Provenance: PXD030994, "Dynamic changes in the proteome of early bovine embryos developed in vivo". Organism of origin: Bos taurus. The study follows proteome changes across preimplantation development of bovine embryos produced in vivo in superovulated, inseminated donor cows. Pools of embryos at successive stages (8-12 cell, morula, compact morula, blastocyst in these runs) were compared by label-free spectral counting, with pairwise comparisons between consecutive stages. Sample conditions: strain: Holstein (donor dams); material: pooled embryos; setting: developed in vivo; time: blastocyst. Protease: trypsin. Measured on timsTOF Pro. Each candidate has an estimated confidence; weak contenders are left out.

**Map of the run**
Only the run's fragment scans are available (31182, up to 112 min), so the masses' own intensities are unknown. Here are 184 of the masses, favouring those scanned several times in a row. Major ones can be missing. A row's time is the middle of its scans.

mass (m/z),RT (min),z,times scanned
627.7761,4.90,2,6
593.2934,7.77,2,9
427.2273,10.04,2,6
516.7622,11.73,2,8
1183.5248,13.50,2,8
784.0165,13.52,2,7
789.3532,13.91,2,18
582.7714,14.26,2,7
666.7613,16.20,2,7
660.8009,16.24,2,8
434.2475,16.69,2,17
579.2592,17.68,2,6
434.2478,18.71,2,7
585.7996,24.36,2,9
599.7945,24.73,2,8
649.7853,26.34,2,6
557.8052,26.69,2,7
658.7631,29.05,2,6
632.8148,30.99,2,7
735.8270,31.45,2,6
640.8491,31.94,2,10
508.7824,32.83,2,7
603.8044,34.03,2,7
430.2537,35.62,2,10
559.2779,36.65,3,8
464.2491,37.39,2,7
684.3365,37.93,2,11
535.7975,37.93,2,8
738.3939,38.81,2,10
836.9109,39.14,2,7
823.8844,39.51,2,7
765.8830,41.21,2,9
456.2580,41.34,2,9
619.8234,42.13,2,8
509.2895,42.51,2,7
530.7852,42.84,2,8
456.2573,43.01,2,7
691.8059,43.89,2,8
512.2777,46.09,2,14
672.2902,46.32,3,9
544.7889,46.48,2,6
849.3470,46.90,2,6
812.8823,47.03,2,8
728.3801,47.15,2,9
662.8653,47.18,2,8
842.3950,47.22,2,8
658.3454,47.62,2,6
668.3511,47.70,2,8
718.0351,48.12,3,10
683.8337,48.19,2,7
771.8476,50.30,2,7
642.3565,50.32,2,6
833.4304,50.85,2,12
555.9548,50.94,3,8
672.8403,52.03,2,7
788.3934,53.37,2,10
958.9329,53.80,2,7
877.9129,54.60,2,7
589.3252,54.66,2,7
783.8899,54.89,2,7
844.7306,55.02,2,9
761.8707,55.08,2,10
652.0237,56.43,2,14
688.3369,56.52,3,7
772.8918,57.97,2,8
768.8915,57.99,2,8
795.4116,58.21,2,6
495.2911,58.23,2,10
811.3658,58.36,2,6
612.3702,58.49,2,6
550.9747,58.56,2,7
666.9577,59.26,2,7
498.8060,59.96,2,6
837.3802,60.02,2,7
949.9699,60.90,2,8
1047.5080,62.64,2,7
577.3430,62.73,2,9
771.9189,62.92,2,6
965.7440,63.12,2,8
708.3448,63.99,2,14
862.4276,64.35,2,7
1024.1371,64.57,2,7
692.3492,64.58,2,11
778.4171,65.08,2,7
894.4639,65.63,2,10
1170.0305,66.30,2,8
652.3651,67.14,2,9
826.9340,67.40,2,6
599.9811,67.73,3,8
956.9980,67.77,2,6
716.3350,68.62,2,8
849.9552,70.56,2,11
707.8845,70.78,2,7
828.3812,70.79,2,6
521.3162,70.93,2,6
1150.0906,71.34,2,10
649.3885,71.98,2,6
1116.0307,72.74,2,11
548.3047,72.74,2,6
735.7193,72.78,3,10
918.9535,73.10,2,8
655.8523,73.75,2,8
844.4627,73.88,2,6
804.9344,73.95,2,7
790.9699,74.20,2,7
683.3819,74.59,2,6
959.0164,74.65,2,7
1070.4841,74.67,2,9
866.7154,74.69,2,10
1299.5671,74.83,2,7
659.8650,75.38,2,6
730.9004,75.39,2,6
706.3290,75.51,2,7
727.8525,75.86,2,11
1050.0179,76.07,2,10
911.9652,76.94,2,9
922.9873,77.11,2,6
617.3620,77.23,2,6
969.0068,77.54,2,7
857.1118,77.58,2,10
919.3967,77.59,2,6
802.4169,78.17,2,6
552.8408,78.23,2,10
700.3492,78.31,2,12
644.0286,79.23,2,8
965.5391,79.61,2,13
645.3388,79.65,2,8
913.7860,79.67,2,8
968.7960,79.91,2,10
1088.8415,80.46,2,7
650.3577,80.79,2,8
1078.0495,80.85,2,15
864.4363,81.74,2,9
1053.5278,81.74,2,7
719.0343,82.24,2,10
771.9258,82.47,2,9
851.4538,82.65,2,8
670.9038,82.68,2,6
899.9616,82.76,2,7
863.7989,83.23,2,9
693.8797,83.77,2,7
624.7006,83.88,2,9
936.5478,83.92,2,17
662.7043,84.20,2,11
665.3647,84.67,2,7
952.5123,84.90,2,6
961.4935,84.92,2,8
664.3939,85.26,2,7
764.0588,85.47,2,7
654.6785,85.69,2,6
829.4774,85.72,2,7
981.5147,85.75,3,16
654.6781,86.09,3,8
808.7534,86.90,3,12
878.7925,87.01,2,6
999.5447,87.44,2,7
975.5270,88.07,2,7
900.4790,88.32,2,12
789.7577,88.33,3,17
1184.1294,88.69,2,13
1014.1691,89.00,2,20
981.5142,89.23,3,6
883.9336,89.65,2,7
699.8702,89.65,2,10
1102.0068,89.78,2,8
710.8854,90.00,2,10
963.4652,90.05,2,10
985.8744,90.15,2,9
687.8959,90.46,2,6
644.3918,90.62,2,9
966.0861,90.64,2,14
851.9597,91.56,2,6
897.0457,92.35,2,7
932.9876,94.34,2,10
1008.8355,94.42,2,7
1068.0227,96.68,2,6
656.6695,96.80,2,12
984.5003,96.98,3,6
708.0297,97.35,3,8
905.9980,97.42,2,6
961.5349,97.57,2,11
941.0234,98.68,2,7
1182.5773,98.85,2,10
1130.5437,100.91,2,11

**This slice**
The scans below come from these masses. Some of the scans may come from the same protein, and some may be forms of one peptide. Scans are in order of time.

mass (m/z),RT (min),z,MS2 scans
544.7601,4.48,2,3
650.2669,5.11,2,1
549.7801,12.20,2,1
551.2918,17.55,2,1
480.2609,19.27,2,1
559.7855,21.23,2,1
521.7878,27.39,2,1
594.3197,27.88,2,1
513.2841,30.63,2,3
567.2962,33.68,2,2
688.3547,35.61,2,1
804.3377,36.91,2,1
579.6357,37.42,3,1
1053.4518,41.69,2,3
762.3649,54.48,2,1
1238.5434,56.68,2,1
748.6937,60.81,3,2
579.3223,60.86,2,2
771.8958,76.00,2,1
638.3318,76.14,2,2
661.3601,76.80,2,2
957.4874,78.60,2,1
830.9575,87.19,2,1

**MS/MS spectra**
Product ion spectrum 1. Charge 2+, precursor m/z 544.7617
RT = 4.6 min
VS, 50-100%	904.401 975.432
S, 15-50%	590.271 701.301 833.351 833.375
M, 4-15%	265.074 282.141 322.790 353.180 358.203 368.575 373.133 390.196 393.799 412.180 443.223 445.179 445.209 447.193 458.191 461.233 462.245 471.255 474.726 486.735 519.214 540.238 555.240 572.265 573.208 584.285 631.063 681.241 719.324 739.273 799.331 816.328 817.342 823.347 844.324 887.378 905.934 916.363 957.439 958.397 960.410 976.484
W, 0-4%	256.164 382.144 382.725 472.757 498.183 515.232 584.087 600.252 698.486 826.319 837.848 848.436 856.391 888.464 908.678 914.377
Matched peaks:
256.164 b3+
353.180 b4-NH3+
373.133 internal NEE
390.196 y3+
443.223 y4-H2O+
461.233 y4+
572.265 y5-H2O+
590.271 y5+
701.301 y6-H2O+
719.324 y6+
816.328 y7-NH3+
833.375 y7+
887.378 y8-NH3+
904.401 y8+
957.439 y9-H2O+
958.397 y9-NH3+
975.432 y9+
Leading candidate: IAANEEAQDK
Probability: 0.99
From: Nuclear autoantigenic sperm protein (NASP, Q2T9P4)

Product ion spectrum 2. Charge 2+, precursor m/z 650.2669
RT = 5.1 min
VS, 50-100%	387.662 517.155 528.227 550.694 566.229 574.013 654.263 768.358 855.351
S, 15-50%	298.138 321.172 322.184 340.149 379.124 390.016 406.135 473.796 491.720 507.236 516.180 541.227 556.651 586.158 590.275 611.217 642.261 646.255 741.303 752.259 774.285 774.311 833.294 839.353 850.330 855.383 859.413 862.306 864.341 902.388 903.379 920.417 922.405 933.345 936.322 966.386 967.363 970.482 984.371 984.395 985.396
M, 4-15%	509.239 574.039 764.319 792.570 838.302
Matched peaks:
298.138 b3-H2O+
321.172 y3+
406.135 internal NSM[Oxidation]G
507.236 y5+
541.227 b5-H2O+
590.275 y6-CH4SO+
646.255 b6+
654.263 y6+
741.303 y7+
833.294 b8-NH3+
838.302 y8-NH3+
850.330 b8+
855.351 y8+
966.386 y9-H2O+
967.363 y9-NH3+
984.395 y9+
985.396 y9+ iso1
Leading candidate: DSIENSM[Oxidation]GESSK
Probability: 0.99
From: Telomere-associated protein RIF1 (RIF1, E1BCK1)

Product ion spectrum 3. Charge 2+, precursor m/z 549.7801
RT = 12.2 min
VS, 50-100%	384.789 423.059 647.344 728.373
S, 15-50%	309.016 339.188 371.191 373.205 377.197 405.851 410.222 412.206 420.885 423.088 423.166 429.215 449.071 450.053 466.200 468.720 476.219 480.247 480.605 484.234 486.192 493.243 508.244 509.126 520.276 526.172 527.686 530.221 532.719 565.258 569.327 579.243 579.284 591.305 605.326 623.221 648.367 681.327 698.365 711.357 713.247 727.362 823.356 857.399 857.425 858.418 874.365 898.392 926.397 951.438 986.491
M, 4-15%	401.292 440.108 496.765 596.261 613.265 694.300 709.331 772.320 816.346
Matched peaks:
371.191 b3+
373.205 y3+
412.206 b7++
429.215 y7++
466.200 internal QEHA
484.234 y8-H2O++
493.243 y8++
508.244 b4+
520.276 y4+
579.284 b5+
591.305 y5+
709.331 b6-NH3+
711.357 y6-NH3+
728.373 y6+
857.425 y7+
Leading candidate: LQEHAFPEK
Probability: 0.99
From: Developmental pluripotency associated 2 (DPPA2, F1MQI2)

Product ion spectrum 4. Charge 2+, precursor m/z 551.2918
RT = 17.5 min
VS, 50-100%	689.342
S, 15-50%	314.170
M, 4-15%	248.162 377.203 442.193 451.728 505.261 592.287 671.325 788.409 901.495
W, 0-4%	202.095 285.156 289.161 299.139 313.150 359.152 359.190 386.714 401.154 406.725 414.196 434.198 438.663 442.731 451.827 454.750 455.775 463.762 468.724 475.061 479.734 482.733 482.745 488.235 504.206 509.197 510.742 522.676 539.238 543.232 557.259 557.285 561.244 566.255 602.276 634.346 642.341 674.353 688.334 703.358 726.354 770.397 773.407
Matched peaks:
248.162 y2+
313.150 internal PSQ
314.170 b3+
359.152 internal QET
359.190 y3-H2O+
377.203 y3+
442.193 internal PSQE
488.235 y4-NH3+
505.261 y4+
592.287 y5+
671.325 y6-H2O+
689.342 y6+
770.397 y7-H2O+
788.409 y7+
901.495 y8+
Leading candidate: AELVPSQETK
Probability: 0.99
From: Nuclear autoantigenic sperm protein (NASP, Q2T9P4)

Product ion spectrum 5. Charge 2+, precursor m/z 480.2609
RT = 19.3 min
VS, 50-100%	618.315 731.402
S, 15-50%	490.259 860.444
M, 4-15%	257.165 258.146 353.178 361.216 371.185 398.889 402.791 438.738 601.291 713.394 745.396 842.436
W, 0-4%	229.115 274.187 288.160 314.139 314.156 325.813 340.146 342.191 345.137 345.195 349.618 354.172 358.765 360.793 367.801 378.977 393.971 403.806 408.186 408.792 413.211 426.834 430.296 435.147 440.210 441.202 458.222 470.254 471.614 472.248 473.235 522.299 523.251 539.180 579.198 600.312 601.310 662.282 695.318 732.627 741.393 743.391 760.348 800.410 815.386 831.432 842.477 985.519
Matched peaks:
229.115 b2+
257.165 y2-NH3+
274.187 y2+
345.137 internal QES
361.216 y3+
458.222 internal IQES
470.254 b4+
472.248 y4-H2O+
473.235 y4-NH3+
490.259 y4+
600.312 y5-H2O+
601.291 y5-NH3+
618.315 y5+
713.394 y6-H2O+
731.402 y6+
842.436 y7-H2O+
860.444 y7+
Leading candidate: VEIQESVR
Probability: 0.99
From: Phosphoribosyl pyrophosphate synthase-associated protein 1 (PRPSAP1, Q08DW2)

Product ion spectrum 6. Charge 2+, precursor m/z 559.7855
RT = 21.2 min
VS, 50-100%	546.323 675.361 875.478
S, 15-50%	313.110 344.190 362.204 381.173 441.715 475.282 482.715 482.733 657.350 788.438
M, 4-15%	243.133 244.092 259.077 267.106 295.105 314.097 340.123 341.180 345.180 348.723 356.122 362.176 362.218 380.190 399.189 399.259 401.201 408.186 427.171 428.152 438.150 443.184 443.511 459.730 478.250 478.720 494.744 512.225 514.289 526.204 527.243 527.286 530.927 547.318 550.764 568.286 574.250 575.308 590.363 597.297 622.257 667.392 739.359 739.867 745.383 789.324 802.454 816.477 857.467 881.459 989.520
Matched peaks:
243.133 internal LE
244.092 b2+
313.110 b3-H2O+
314.097 b3-NH3+
344.190 y3-H2O+
345.180 y3-NH3+
362.204 y3+
401.201 internal SLEA
475.282 y4+
546.323 y5+
657.350 y6-H2O+
675.361 y6+
739.359 b7-H2O+
788.438 y7+
857.467 y8-H2O+
875.478 y8+
989.520 y9+
Leading candidate: ENSLEAIQSK
Probability: 0.99
From: CAP-Gly domain containing linker protein 1 (CLIP1, A0A3Q1MMB2)

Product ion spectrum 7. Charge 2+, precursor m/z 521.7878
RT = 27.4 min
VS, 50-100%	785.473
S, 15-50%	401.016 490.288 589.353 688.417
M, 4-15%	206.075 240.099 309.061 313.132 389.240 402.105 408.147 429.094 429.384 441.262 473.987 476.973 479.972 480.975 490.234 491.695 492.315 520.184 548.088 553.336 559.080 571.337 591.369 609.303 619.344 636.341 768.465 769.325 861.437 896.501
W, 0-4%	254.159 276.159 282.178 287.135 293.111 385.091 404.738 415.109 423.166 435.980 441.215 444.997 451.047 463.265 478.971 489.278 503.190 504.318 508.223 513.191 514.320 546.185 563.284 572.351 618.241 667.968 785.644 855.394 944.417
Matched peaks:
240.099 b2-H2O+
276.159 y2+
389.240 y3+
490.288 y4+
571.337 y5-H2O+
589.353 y5+
636.341 b6-H2O+
688.417 y6+
768.465 y7-NH3+
785.473 y7+
896.501 y8-NH3+
Leading candidate: EQPVVTLEK
Probability: 0.99
From: Nuclear autoantigenic sperm protein (NASP, Q2T9P4)

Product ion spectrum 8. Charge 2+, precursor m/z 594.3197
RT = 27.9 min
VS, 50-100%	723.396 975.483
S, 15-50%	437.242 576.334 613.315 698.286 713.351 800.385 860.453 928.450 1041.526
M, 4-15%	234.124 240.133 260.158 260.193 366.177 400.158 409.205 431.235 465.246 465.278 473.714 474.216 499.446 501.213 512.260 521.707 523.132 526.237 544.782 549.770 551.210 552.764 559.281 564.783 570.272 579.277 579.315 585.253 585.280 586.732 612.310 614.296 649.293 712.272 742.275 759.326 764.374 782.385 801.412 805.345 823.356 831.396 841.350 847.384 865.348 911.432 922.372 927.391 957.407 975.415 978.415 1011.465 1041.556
Matched peaks:
260.193 y2+
366.177 internal IDH
400.158 internal DHF
465.246 b4+
512.260 b9-H2O++
544.782 y9++
576.334 y5+
612.310 b5+
713.351 b6+
723.396 y6+
782.385 b7-H2O+
800.385 b7+
860.453 y7+
911.432 b8-NH3+
928.450 b8+
975.483 y8+
1041.526 b9+
Leading candidate: VIDHFTSQLK
Probability: 0.99
From: CAP-Gly domain containing linker protein 1 (CLIP1, A0A3Q1MMB2)

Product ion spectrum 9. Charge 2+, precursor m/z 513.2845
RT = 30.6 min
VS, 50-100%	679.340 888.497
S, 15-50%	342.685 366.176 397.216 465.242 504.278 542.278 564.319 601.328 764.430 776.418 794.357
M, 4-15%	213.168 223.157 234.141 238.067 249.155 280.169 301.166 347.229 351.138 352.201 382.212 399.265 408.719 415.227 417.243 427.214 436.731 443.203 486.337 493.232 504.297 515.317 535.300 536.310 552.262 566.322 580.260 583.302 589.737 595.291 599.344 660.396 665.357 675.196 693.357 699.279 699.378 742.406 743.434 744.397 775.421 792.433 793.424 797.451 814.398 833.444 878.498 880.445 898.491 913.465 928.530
Matched peaks:
223.157 a2+
234.141 y2+
347.229 y3+
366.176 b3+
465.242 b4+
504.278 precursor-H2O++
564.319 b5+
660.396 y6+
679.340 b6+
764.430 a7+
775.421 y7+
792.433 b7+
888.497 y8+
Leading candidate: HLDVVDLSK
Probability: 0.99
From: Leucine-rich repeat-containing protein 57 (LRRC57, A0AAF6DM03)

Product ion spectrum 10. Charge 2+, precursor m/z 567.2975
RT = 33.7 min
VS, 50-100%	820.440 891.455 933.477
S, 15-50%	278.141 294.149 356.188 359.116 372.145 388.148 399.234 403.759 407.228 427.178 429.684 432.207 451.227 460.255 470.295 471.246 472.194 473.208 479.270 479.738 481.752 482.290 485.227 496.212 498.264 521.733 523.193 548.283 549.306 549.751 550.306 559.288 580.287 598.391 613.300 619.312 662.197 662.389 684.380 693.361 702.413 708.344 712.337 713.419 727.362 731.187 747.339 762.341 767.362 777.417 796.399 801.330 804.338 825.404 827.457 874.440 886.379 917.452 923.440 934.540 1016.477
Matched peaks:
294.149 y2+
407.228 y3+
460.255 y4-H2O+
549.306 y5+
598.391 y6-CH4SO+
662.389 y6+
713.419 y7-CH4SO+
727.362 b7+
777.417 y7+
827.457 y8-CH4SO+
874.440 y8-NH3+
891.455 y8+
Leading candidate: LENDIAAIM[Oxidation]K
Probability: 0.99
From: CAP-Gly domain containing linker protein 1 (CLIP1, A0A3Q1MMB2)

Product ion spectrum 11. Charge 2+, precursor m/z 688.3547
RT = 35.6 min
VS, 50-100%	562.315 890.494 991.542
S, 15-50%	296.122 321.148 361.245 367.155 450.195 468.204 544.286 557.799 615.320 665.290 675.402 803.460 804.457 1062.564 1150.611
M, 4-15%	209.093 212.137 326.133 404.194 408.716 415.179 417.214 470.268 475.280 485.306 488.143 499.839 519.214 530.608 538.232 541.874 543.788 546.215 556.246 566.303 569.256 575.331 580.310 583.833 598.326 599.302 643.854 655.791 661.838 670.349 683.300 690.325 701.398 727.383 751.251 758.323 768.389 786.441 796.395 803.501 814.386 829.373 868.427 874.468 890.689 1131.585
Matched peaks:
209.093 b2-H2O+
296.122 b3-H2O+
361.245 y3+
367.155 b4-H2O+
468.204 b5-H2O+
475.280 y4+
562.315 y5+
566.303 y11-H2O++
615.320 y12-NH3++
675.402 y6+
683.300 b7-H2O+
786.441 y7-NH3+
796.395 b8-H2O+
803.460 y7+
814.386 b8+
890.494 y8+
991.542 y9+
1062.564 y10+
1131.585 y11-H2O+
Leading candidate: EPSATSQISNLTK
Probability: 0.99
From: CAP-Gly domain containing linker protein 1 (CLIP1, A0A3Q1MMB2)

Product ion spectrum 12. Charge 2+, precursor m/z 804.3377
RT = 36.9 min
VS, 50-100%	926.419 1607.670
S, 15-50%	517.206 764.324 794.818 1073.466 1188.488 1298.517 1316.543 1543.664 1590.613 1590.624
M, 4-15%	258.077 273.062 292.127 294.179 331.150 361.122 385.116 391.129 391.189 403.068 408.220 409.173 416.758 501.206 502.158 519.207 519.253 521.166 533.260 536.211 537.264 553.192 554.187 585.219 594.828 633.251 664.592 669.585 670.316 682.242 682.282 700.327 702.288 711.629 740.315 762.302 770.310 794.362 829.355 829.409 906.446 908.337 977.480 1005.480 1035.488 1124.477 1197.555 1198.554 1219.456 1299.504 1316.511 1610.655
Matched peaks:
292.127 b3+
294.179 y2+
391.129 internal QDM[Oxidation]
391.189 y3-NH3+
408.220 y3+
517.206 b5-H2O+
519.207 internal PEYE
519.253 y4-H2O+
537.264 y4+
554.187 internal YQDM[Oxidation]
633.251 internal PEYEN
682.242 b6+
700.327 y5+
740.315 y11++
829.355 y6+
908.337 b8+
926.419 y7+
1073.466 y8+
1124.477 y9-CH4SO+
1188.488 y9+
1298.517 y10-H2O+
1299.504 y10-NH3+
1316.543 y10+
1607.670 precursor+
Leading candidate: AGYQDM[Oxidation]PEYENFK
Probability: 0.99
From: Protein transport protein Sec23B (SEC23B, Q3SZN2)

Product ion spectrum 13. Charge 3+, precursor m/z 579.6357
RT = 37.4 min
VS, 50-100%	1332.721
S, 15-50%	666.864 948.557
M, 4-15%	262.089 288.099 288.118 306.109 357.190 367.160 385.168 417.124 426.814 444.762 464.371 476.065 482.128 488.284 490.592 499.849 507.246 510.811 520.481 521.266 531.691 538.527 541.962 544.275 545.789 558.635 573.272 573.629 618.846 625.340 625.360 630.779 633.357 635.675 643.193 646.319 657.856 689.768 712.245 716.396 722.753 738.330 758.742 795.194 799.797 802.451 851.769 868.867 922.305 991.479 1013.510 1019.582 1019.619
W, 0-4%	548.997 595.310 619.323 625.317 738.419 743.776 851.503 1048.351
Matched peaks:
288.099 b3-H2O+
288.118 internal SEA
306.109 b3+
385.168 internal PSEA
488.284 y4+
573.629 precursor-H2O+++
625.317 b12++
625.340 y5+
657.856 y12-H2O++
666.864 y12++
716.396 y13++
738.419 y6+
851.503 y7+
948.557 y8+
1019.582 y9+
1332.721 y12+
Leading candidate: GTM[Oxidation]VPSEAPLLHNQVK
Probability: 0.99
From: Large ribosomal subunit protein uL24m (MRPL24, Q3SYS0)

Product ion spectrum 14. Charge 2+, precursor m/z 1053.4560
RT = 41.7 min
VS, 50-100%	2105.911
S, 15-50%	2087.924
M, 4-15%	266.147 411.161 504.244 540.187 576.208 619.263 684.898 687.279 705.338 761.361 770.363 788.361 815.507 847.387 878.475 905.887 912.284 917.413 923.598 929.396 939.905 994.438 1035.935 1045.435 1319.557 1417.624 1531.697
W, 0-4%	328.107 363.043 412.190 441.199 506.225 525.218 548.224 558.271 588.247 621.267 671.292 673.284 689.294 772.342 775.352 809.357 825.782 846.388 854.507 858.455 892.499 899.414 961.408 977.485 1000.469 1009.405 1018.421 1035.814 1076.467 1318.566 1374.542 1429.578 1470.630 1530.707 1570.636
Matched peaks:
504.244 y4+
576.208 b5+
619.263 y5+
671.292 b6-H2O+
689.294 b6+
770.363 b7-H2O+
788.361 b7+
809.357 y14++
846.388 y7+
899.414 b8-H2O+
917.413 b8+
929.396 y16-H2O++
961.408 y8+
994.438 y17-NH3++
1318.566 y11+
1374.542 b12+
1417.624 y12+
1470.630 b13-NH3+
1530.707 y13+
Leading candidate: TEEESLVENNDNIDEEAR
Probability: 0.99
From: Nuclear autoantigenic sperm protein (NASP, Q2T9P4)

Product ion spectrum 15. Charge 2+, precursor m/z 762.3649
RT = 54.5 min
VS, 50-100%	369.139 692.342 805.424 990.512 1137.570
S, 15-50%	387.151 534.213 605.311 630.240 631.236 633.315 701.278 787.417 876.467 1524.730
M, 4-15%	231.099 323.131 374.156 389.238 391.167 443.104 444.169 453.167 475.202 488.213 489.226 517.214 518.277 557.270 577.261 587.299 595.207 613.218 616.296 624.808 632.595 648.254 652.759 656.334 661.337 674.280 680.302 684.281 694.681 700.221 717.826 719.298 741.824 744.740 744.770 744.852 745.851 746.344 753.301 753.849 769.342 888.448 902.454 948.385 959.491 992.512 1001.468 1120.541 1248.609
Matched peaks:
231.099 a2+
369.139 b3-H2O+
387.151 b3+
389.238 y3+
518.277 y4+
534.213 b4+
587.299 y5-H2O+
605.311 y5+
624.808 y11-NH3++
630.240 b5-H2O+
631.236 b5-NH3+
633.315 y11++
648.254 b5+
692.342 y6+
701.278 b6-H2O+
719.298 b6+
753.849 precursor-NH3++
787.417 y7-H2O+
805.424 y7+
876.467 y8+
990.512 y9+
1120.541 y10-NH3+
1137.570 y10+
1248.609 y11-NH3+
Leading candidate: EEQFNALSSELEK
Probability: 0.99
From: CAP-Gly domain containing linker protein 1 (CLIP1, A0A3Q1MMB2)

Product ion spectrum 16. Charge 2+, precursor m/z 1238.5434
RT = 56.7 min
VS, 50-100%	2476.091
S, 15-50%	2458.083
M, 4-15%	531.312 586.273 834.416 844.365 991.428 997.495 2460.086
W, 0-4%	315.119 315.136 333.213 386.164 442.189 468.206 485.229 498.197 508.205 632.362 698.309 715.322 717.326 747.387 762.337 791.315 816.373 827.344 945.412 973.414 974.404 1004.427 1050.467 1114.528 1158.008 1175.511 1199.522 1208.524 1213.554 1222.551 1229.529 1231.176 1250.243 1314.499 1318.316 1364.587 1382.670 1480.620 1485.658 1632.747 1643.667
Matched peaks:
315.136 b3+
333.213 y3+
386.164 b4+
468.206 b5-NH3+
485.229 b5+
531.312 y5+
586.273 b6+
632.362 y6+
698.309 b7-NH3+
715.322 b7+
747.387 y7+
816.373 a8+
827.344 b8-NH3+
834.416 y8+
844.365 b8+
973.414 b9-H2O+
974.404 b9-NH3+
991.428 b9+
997.495 y9+
1213.554 y11+
1229.529 precursor-H2O++
1364.587 b13+
1485.658 y14+
1632.747 y15+
2476.091 precursor+
Leading candidate: ANEAVTEEFNSATDYSDTPTSVK
Probability: 0.99
From: Telomere-associated protein RIF1 (RIF1, E1BCK1)

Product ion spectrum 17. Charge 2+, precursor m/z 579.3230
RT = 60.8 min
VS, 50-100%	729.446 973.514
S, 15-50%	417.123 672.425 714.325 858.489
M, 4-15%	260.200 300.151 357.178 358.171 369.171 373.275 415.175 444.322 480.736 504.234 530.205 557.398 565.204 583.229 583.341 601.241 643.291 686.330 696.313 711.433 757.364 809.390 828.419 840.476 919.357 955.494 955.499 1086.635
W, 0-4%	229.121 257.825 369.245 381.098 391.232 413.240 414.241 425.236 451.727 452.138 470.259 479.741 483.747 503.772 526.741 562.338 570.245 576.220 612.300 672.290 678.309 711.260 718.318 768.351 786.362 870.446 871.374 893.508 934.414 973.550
Matched peaks:
300.151 b3+
373.275 y3+
417.123 internal DEGD
557.398 y5+
583.229 b6-H2O+
601.241 b6+
672.425 y6+
686.330 a7+
696.313 b7-H2O+
711.433 y7-H2O+
714.325 b7+
729.446 y7+
840.476 y8-H2O+
858.489 y8+
955.499 y9-H2O+
973.514 y9+
Leading candidate: ALDEGDIALLK
Probability: 0.99
From: 26S proteasome regulatory subunit 7 (PSMC2, Q5E9F9)

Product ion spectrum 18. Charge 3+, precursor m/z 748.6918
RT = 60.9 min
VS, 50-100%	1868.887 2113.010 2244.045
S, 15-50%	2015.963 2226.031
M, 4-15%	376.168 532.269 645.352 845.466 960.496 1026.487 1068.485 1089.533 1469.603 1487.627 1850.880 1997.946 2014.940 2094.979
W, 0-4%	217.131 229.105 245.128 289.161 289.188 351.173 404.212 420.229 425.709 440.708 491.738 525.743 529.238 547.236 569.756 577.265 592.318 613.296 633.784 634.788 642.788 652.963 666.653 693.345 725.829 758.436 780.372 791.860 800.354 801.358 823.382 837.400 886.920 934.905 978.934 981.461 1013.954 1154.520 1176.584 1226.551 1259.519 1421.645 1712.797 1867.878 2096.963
Matched peaks:
217.131 internal PF-CO
245.128 internal PF
289.188 y3+
351.173 internal VNH
376.168 b3+
404.212 y4+
440.708 b8++
525.743 b10-H2O++
532.269 y5+
569.756 b11-NH3++
633.784 b12-H2O++
642.788 b12++
645.352 y6+
758.436 y7+
800.354 b15++
823.382 b7+
845.466 y8+
960.496 y9+
981.461 b9+
1013.954 b19++
1068.485 b10+
1089.533 y10+
1176.584 y11+
1469.603 b14-NH3+
1712.797 b16+
1850.880 y18-H2O+
1868.887 y18+
1997.946 y19-H2O+
2015.963 y19+
2094.979 y20-H2O+
2113.010 y20+
2244.045 precursor+
Leading candidate: MPFPVNHGTSSEDSLLQDAAK
Probability: 0.99
From: Ubiquitin carboxyl-terminal hydrolase isozyme L1 (UCHL1, P23356)

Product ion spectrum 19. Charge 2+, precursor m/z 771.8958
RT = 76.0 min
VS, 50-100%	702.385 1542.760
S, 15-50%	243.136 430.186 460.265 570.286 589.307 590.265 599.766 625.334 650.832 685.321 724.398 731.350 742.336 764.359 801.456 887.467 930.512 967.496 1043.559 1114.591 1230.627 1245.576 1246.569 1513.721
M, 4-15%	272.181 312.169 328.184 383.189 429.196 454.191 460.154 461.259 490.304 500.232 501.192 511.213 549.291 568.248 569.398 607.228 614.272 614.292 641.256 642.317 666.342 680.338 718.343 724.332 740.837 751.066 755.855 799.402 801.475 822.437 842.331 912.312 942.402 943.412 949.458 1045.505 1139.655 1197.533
Matched peaks:
243.136 b2+
429.196 b4+
460.265 y3+
500.232 b5+
549.291 y9-NH3++
589.307 y4+
614.272 b6+
642.317 y11-NH3++
650.832 y11++
702.385 y5+
724.332 b7-H2O+
742.336 b7+
801.456 y6+
1043.559 y8+
1114.591 y9+
Leading candidate: LEADANQVLEWVR
Probability: 0.99
From: Carbohydrate sulfotransferase (CHST14, A3KMX1)

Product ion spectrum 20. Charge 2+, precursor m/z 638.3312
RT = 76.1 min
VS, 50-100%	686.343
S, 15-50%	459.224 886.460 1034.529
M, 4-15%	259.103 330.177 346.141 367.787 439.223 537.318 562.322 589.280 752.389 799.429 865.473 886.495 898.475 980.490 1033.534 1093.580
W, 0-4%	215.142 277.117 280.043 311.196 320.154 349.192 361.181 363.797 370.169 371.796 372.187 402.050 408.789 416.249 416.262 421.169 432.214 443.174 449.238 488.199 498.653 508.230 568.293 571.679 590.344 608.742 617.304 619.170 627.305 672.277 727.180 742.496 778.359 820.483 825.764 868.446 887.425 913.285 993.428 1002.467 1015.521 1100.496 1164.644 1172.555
Matched peaks:
277.117 internal EF
361.181 y3+
372.187 b3-H2O+
459.224 b4-H2O+
686.343 y6+
799.429 y7+
868.446 y8-H2O+
886.460 y8+
1015.521 y9-H2O+
1033.534 y9+
Leading candidate: IEFSLPDLEGR
Probability: 0.99
From: 26S proteasome regulatory subunit 7 (PSMC2, Q5E9F9)

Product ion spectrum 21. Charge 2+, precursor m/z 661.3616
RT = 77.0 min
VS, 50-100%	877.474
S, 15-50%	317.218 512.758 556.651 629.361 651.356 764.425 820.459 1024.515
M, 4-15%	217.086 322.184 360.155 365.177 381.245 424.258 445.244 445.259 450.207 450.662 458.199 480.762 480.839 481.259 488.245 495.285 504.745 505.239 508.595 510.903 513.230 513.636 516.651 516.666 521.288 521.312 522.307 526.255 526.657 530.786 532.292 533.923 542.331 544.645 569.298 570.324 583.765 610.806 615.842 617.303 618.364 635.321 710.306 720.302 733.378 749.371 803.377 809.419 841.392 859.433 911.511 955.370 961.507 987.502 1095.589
Matched peaks:
317.218 y3+
381.245 b4-CH4SO+
445.244 b4+
480.762 y10-CH4SO++
481.259 y10-CH4SO++ iso1
512.758 y10++
521.312 y5+
569.298 y11++
629.361 precursor-CH4SO++
820.459 y8+
877.474 y9+
987.502 b10-H2O+
1024.515 y10+
Leading candidate: LALM[Oxidation]GGLEGFLGK
Probability: 0.99
From: Pentatricopeptide repeat domain 1 (PTCD1, A0A3Q1MQ62)

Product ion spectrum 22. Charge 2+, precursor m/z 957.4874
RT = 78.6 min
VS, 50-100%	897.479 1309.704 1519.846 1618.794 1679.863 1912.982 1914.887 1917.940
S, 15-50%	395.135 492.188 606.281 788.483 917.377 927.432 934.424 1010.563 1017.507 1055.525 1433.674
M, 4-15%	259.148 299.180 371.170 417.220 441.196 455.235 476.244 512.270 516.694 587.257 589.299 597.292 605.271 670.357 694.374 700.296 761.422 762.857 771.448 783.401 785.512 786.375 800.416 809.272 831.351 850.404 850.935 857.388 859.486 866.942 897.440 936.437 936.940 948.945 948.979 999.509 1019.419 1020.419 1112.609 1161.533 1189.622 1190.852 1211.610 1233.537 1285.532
Matched peaks:
371.170 internal C[Carbamidomethyl]PL
395.135 b3+
476.244 y4+
492.188 b4+
587.257 b5-H2O+
605.271 b5+
783.401 y7-NH3+
800.416 y7+
897.479 y8+
948.979 precursor-NH3++
999.509 b9-H2O+
1010.563 y9+
1017.507 b9+
1211.610 b11+
1309.704 y12+
1519.846 y14+
1679.863 y15+
Leading candidate: SFC[Carbamidomethyl]PLPTTLPPINDVSR
Probability: 0.99
From: Developmental pluripotency associated 2 (DPPA2, F1MQI2)

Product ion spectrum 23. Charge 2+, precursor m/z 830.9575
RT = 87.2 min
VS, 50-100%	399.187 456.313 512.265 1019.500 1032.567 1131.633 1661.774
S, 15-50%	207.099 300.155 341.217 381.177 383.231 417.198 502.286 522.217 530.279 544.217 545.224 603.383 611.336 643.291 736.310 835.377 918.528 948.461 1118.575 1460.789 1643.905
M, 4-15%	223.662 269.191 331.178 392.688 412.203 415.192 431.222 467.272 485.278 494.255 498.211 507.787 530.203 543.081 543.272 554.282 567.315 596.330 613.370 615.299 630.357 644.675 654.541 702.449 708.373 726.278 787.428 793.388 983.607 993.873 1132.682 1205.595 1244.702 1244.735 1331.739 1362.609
Matched peaks:
399.187 b4-H2O+
417.198 b4+
456.313 y4+
502.286 a5+
507.787 y9-H2O++
512.265 b5-H2O+
530.279 b5+
603.383 y5+
611.336 b6-H2O+
702.449 y6+
918.528 y8+
1032.567 y9+
1131.633 y10+
1205.595 b11+
1244.702 y11+
1331.739 y12+
1460.789 y13+
Leading candidate: SLESIVNSEVFPVLK
Probability: 0.99
From: Telomere-associated protein RIF1 (RIF1, E1BCK1)
Another precursor seems to contribute: DLADEVALVDVMEDK, 2+, precursor 831.40. Ions: b3+ 300.155, y4+ 522.217, b6+ 643.291, y6+ 736.310, y7+ 835.377, y8+ 948.461, y9+ 1019.500, y10+ 1118.575

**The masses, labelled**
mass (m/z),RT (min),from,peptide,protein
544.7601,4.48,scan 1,IAANEEAQDK,NASP
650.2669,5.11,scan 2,DSIENSM[Oxidation]GESSK,RIF1
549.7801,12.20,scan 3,LQEHAFPEK,DPPA2
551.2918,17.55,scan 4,AELVPSQETK,NASP
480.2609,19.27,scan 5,VEIQESVR,PRPSAP1
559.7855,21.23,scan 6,ENSLEAIQSK,CLIP1
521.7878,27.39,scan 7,EQPVVTLEK,NASP
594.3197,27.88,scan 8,VIDHFTSQLK,CLIP1
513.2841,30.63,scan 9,HLDVVDLSK,LRRC57
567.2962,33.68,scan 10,LENDIAAIM[Oxidation]K,CLIP1
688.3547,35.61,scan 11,EPSATSQISNLTK,CLIP1
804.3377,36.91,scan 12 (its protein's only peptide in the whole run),AGYQDM[Oxidation]PEYENFK,SEC23B (rests on one peptide)
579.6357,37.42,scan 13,GTM[Oxidation]VPSEAPLLHNQVK,MRPL24
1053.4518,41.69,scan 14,TEEESLVENNDNIDEEAR,NASP
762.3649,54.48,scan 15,EEQFNALSSELEK,CLIP1
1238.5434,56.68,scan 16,ANEAVTEEFNSATDYSDTPTSVK,RIF1
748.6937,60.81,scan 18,MPFPVNHGTSSEDSLLQDAAK,UCHL1
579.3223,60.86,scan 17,ALDEGDIALLK,PSMC2
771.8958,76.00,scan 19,LEADANQVLEWVR,CHST14
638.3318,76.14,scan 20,IEFSLPDLEGR,PSMC2
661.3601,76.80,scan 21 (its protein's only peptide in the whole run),LALM[Oxidation]GGLEGFLGK,PTCD1 (rests on one peptide)
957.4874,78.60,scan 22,SFC[Carbamidomethyl]PLPTTLPPINDVSR,DPPA2
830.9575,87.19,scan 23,SLESIVNSEVFPVLK,RIF1

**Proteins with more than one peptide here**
- Scans 1, 4, 7 and 14: 4 peptides of Nuclear autoantigenic sperm protein (NASP, Q2T9P4). These scans cover residues 124-141, 277-285, 406-415 and 447-456 of its 777 residues.
- Scans 2, 16 and 23: 3 peptides of Telomere-associated protein RIF1 (RIF1, E1BCK1). These scans cover residues 606-620, 1757-1768 and 2027-2049 of its 2540 residues.
- Scans 3 and 22: 2 peptides of Developmental pluripotency associated 2 (DPPA2, F1MQI2). These scans cover residues 78-94 and 119-127 of its 315 residues.
- Scans 6, 8, 10, 11 and 15: 5 peptides of CAP-Gly domain containing linker protein 1 (CLIP1, A0A3Q1MMB2). These scans cover residues 178-190, 696-705, 747-756, 874-886 and 915-924 of its 2215 residues.
- Scans 17 and 20: 2 peptides of 26S proteasome regulatory subunit 7 (PSMC2, Q5E9F9). These scans cover residues 24-34 and 341-351 of its 433 residues.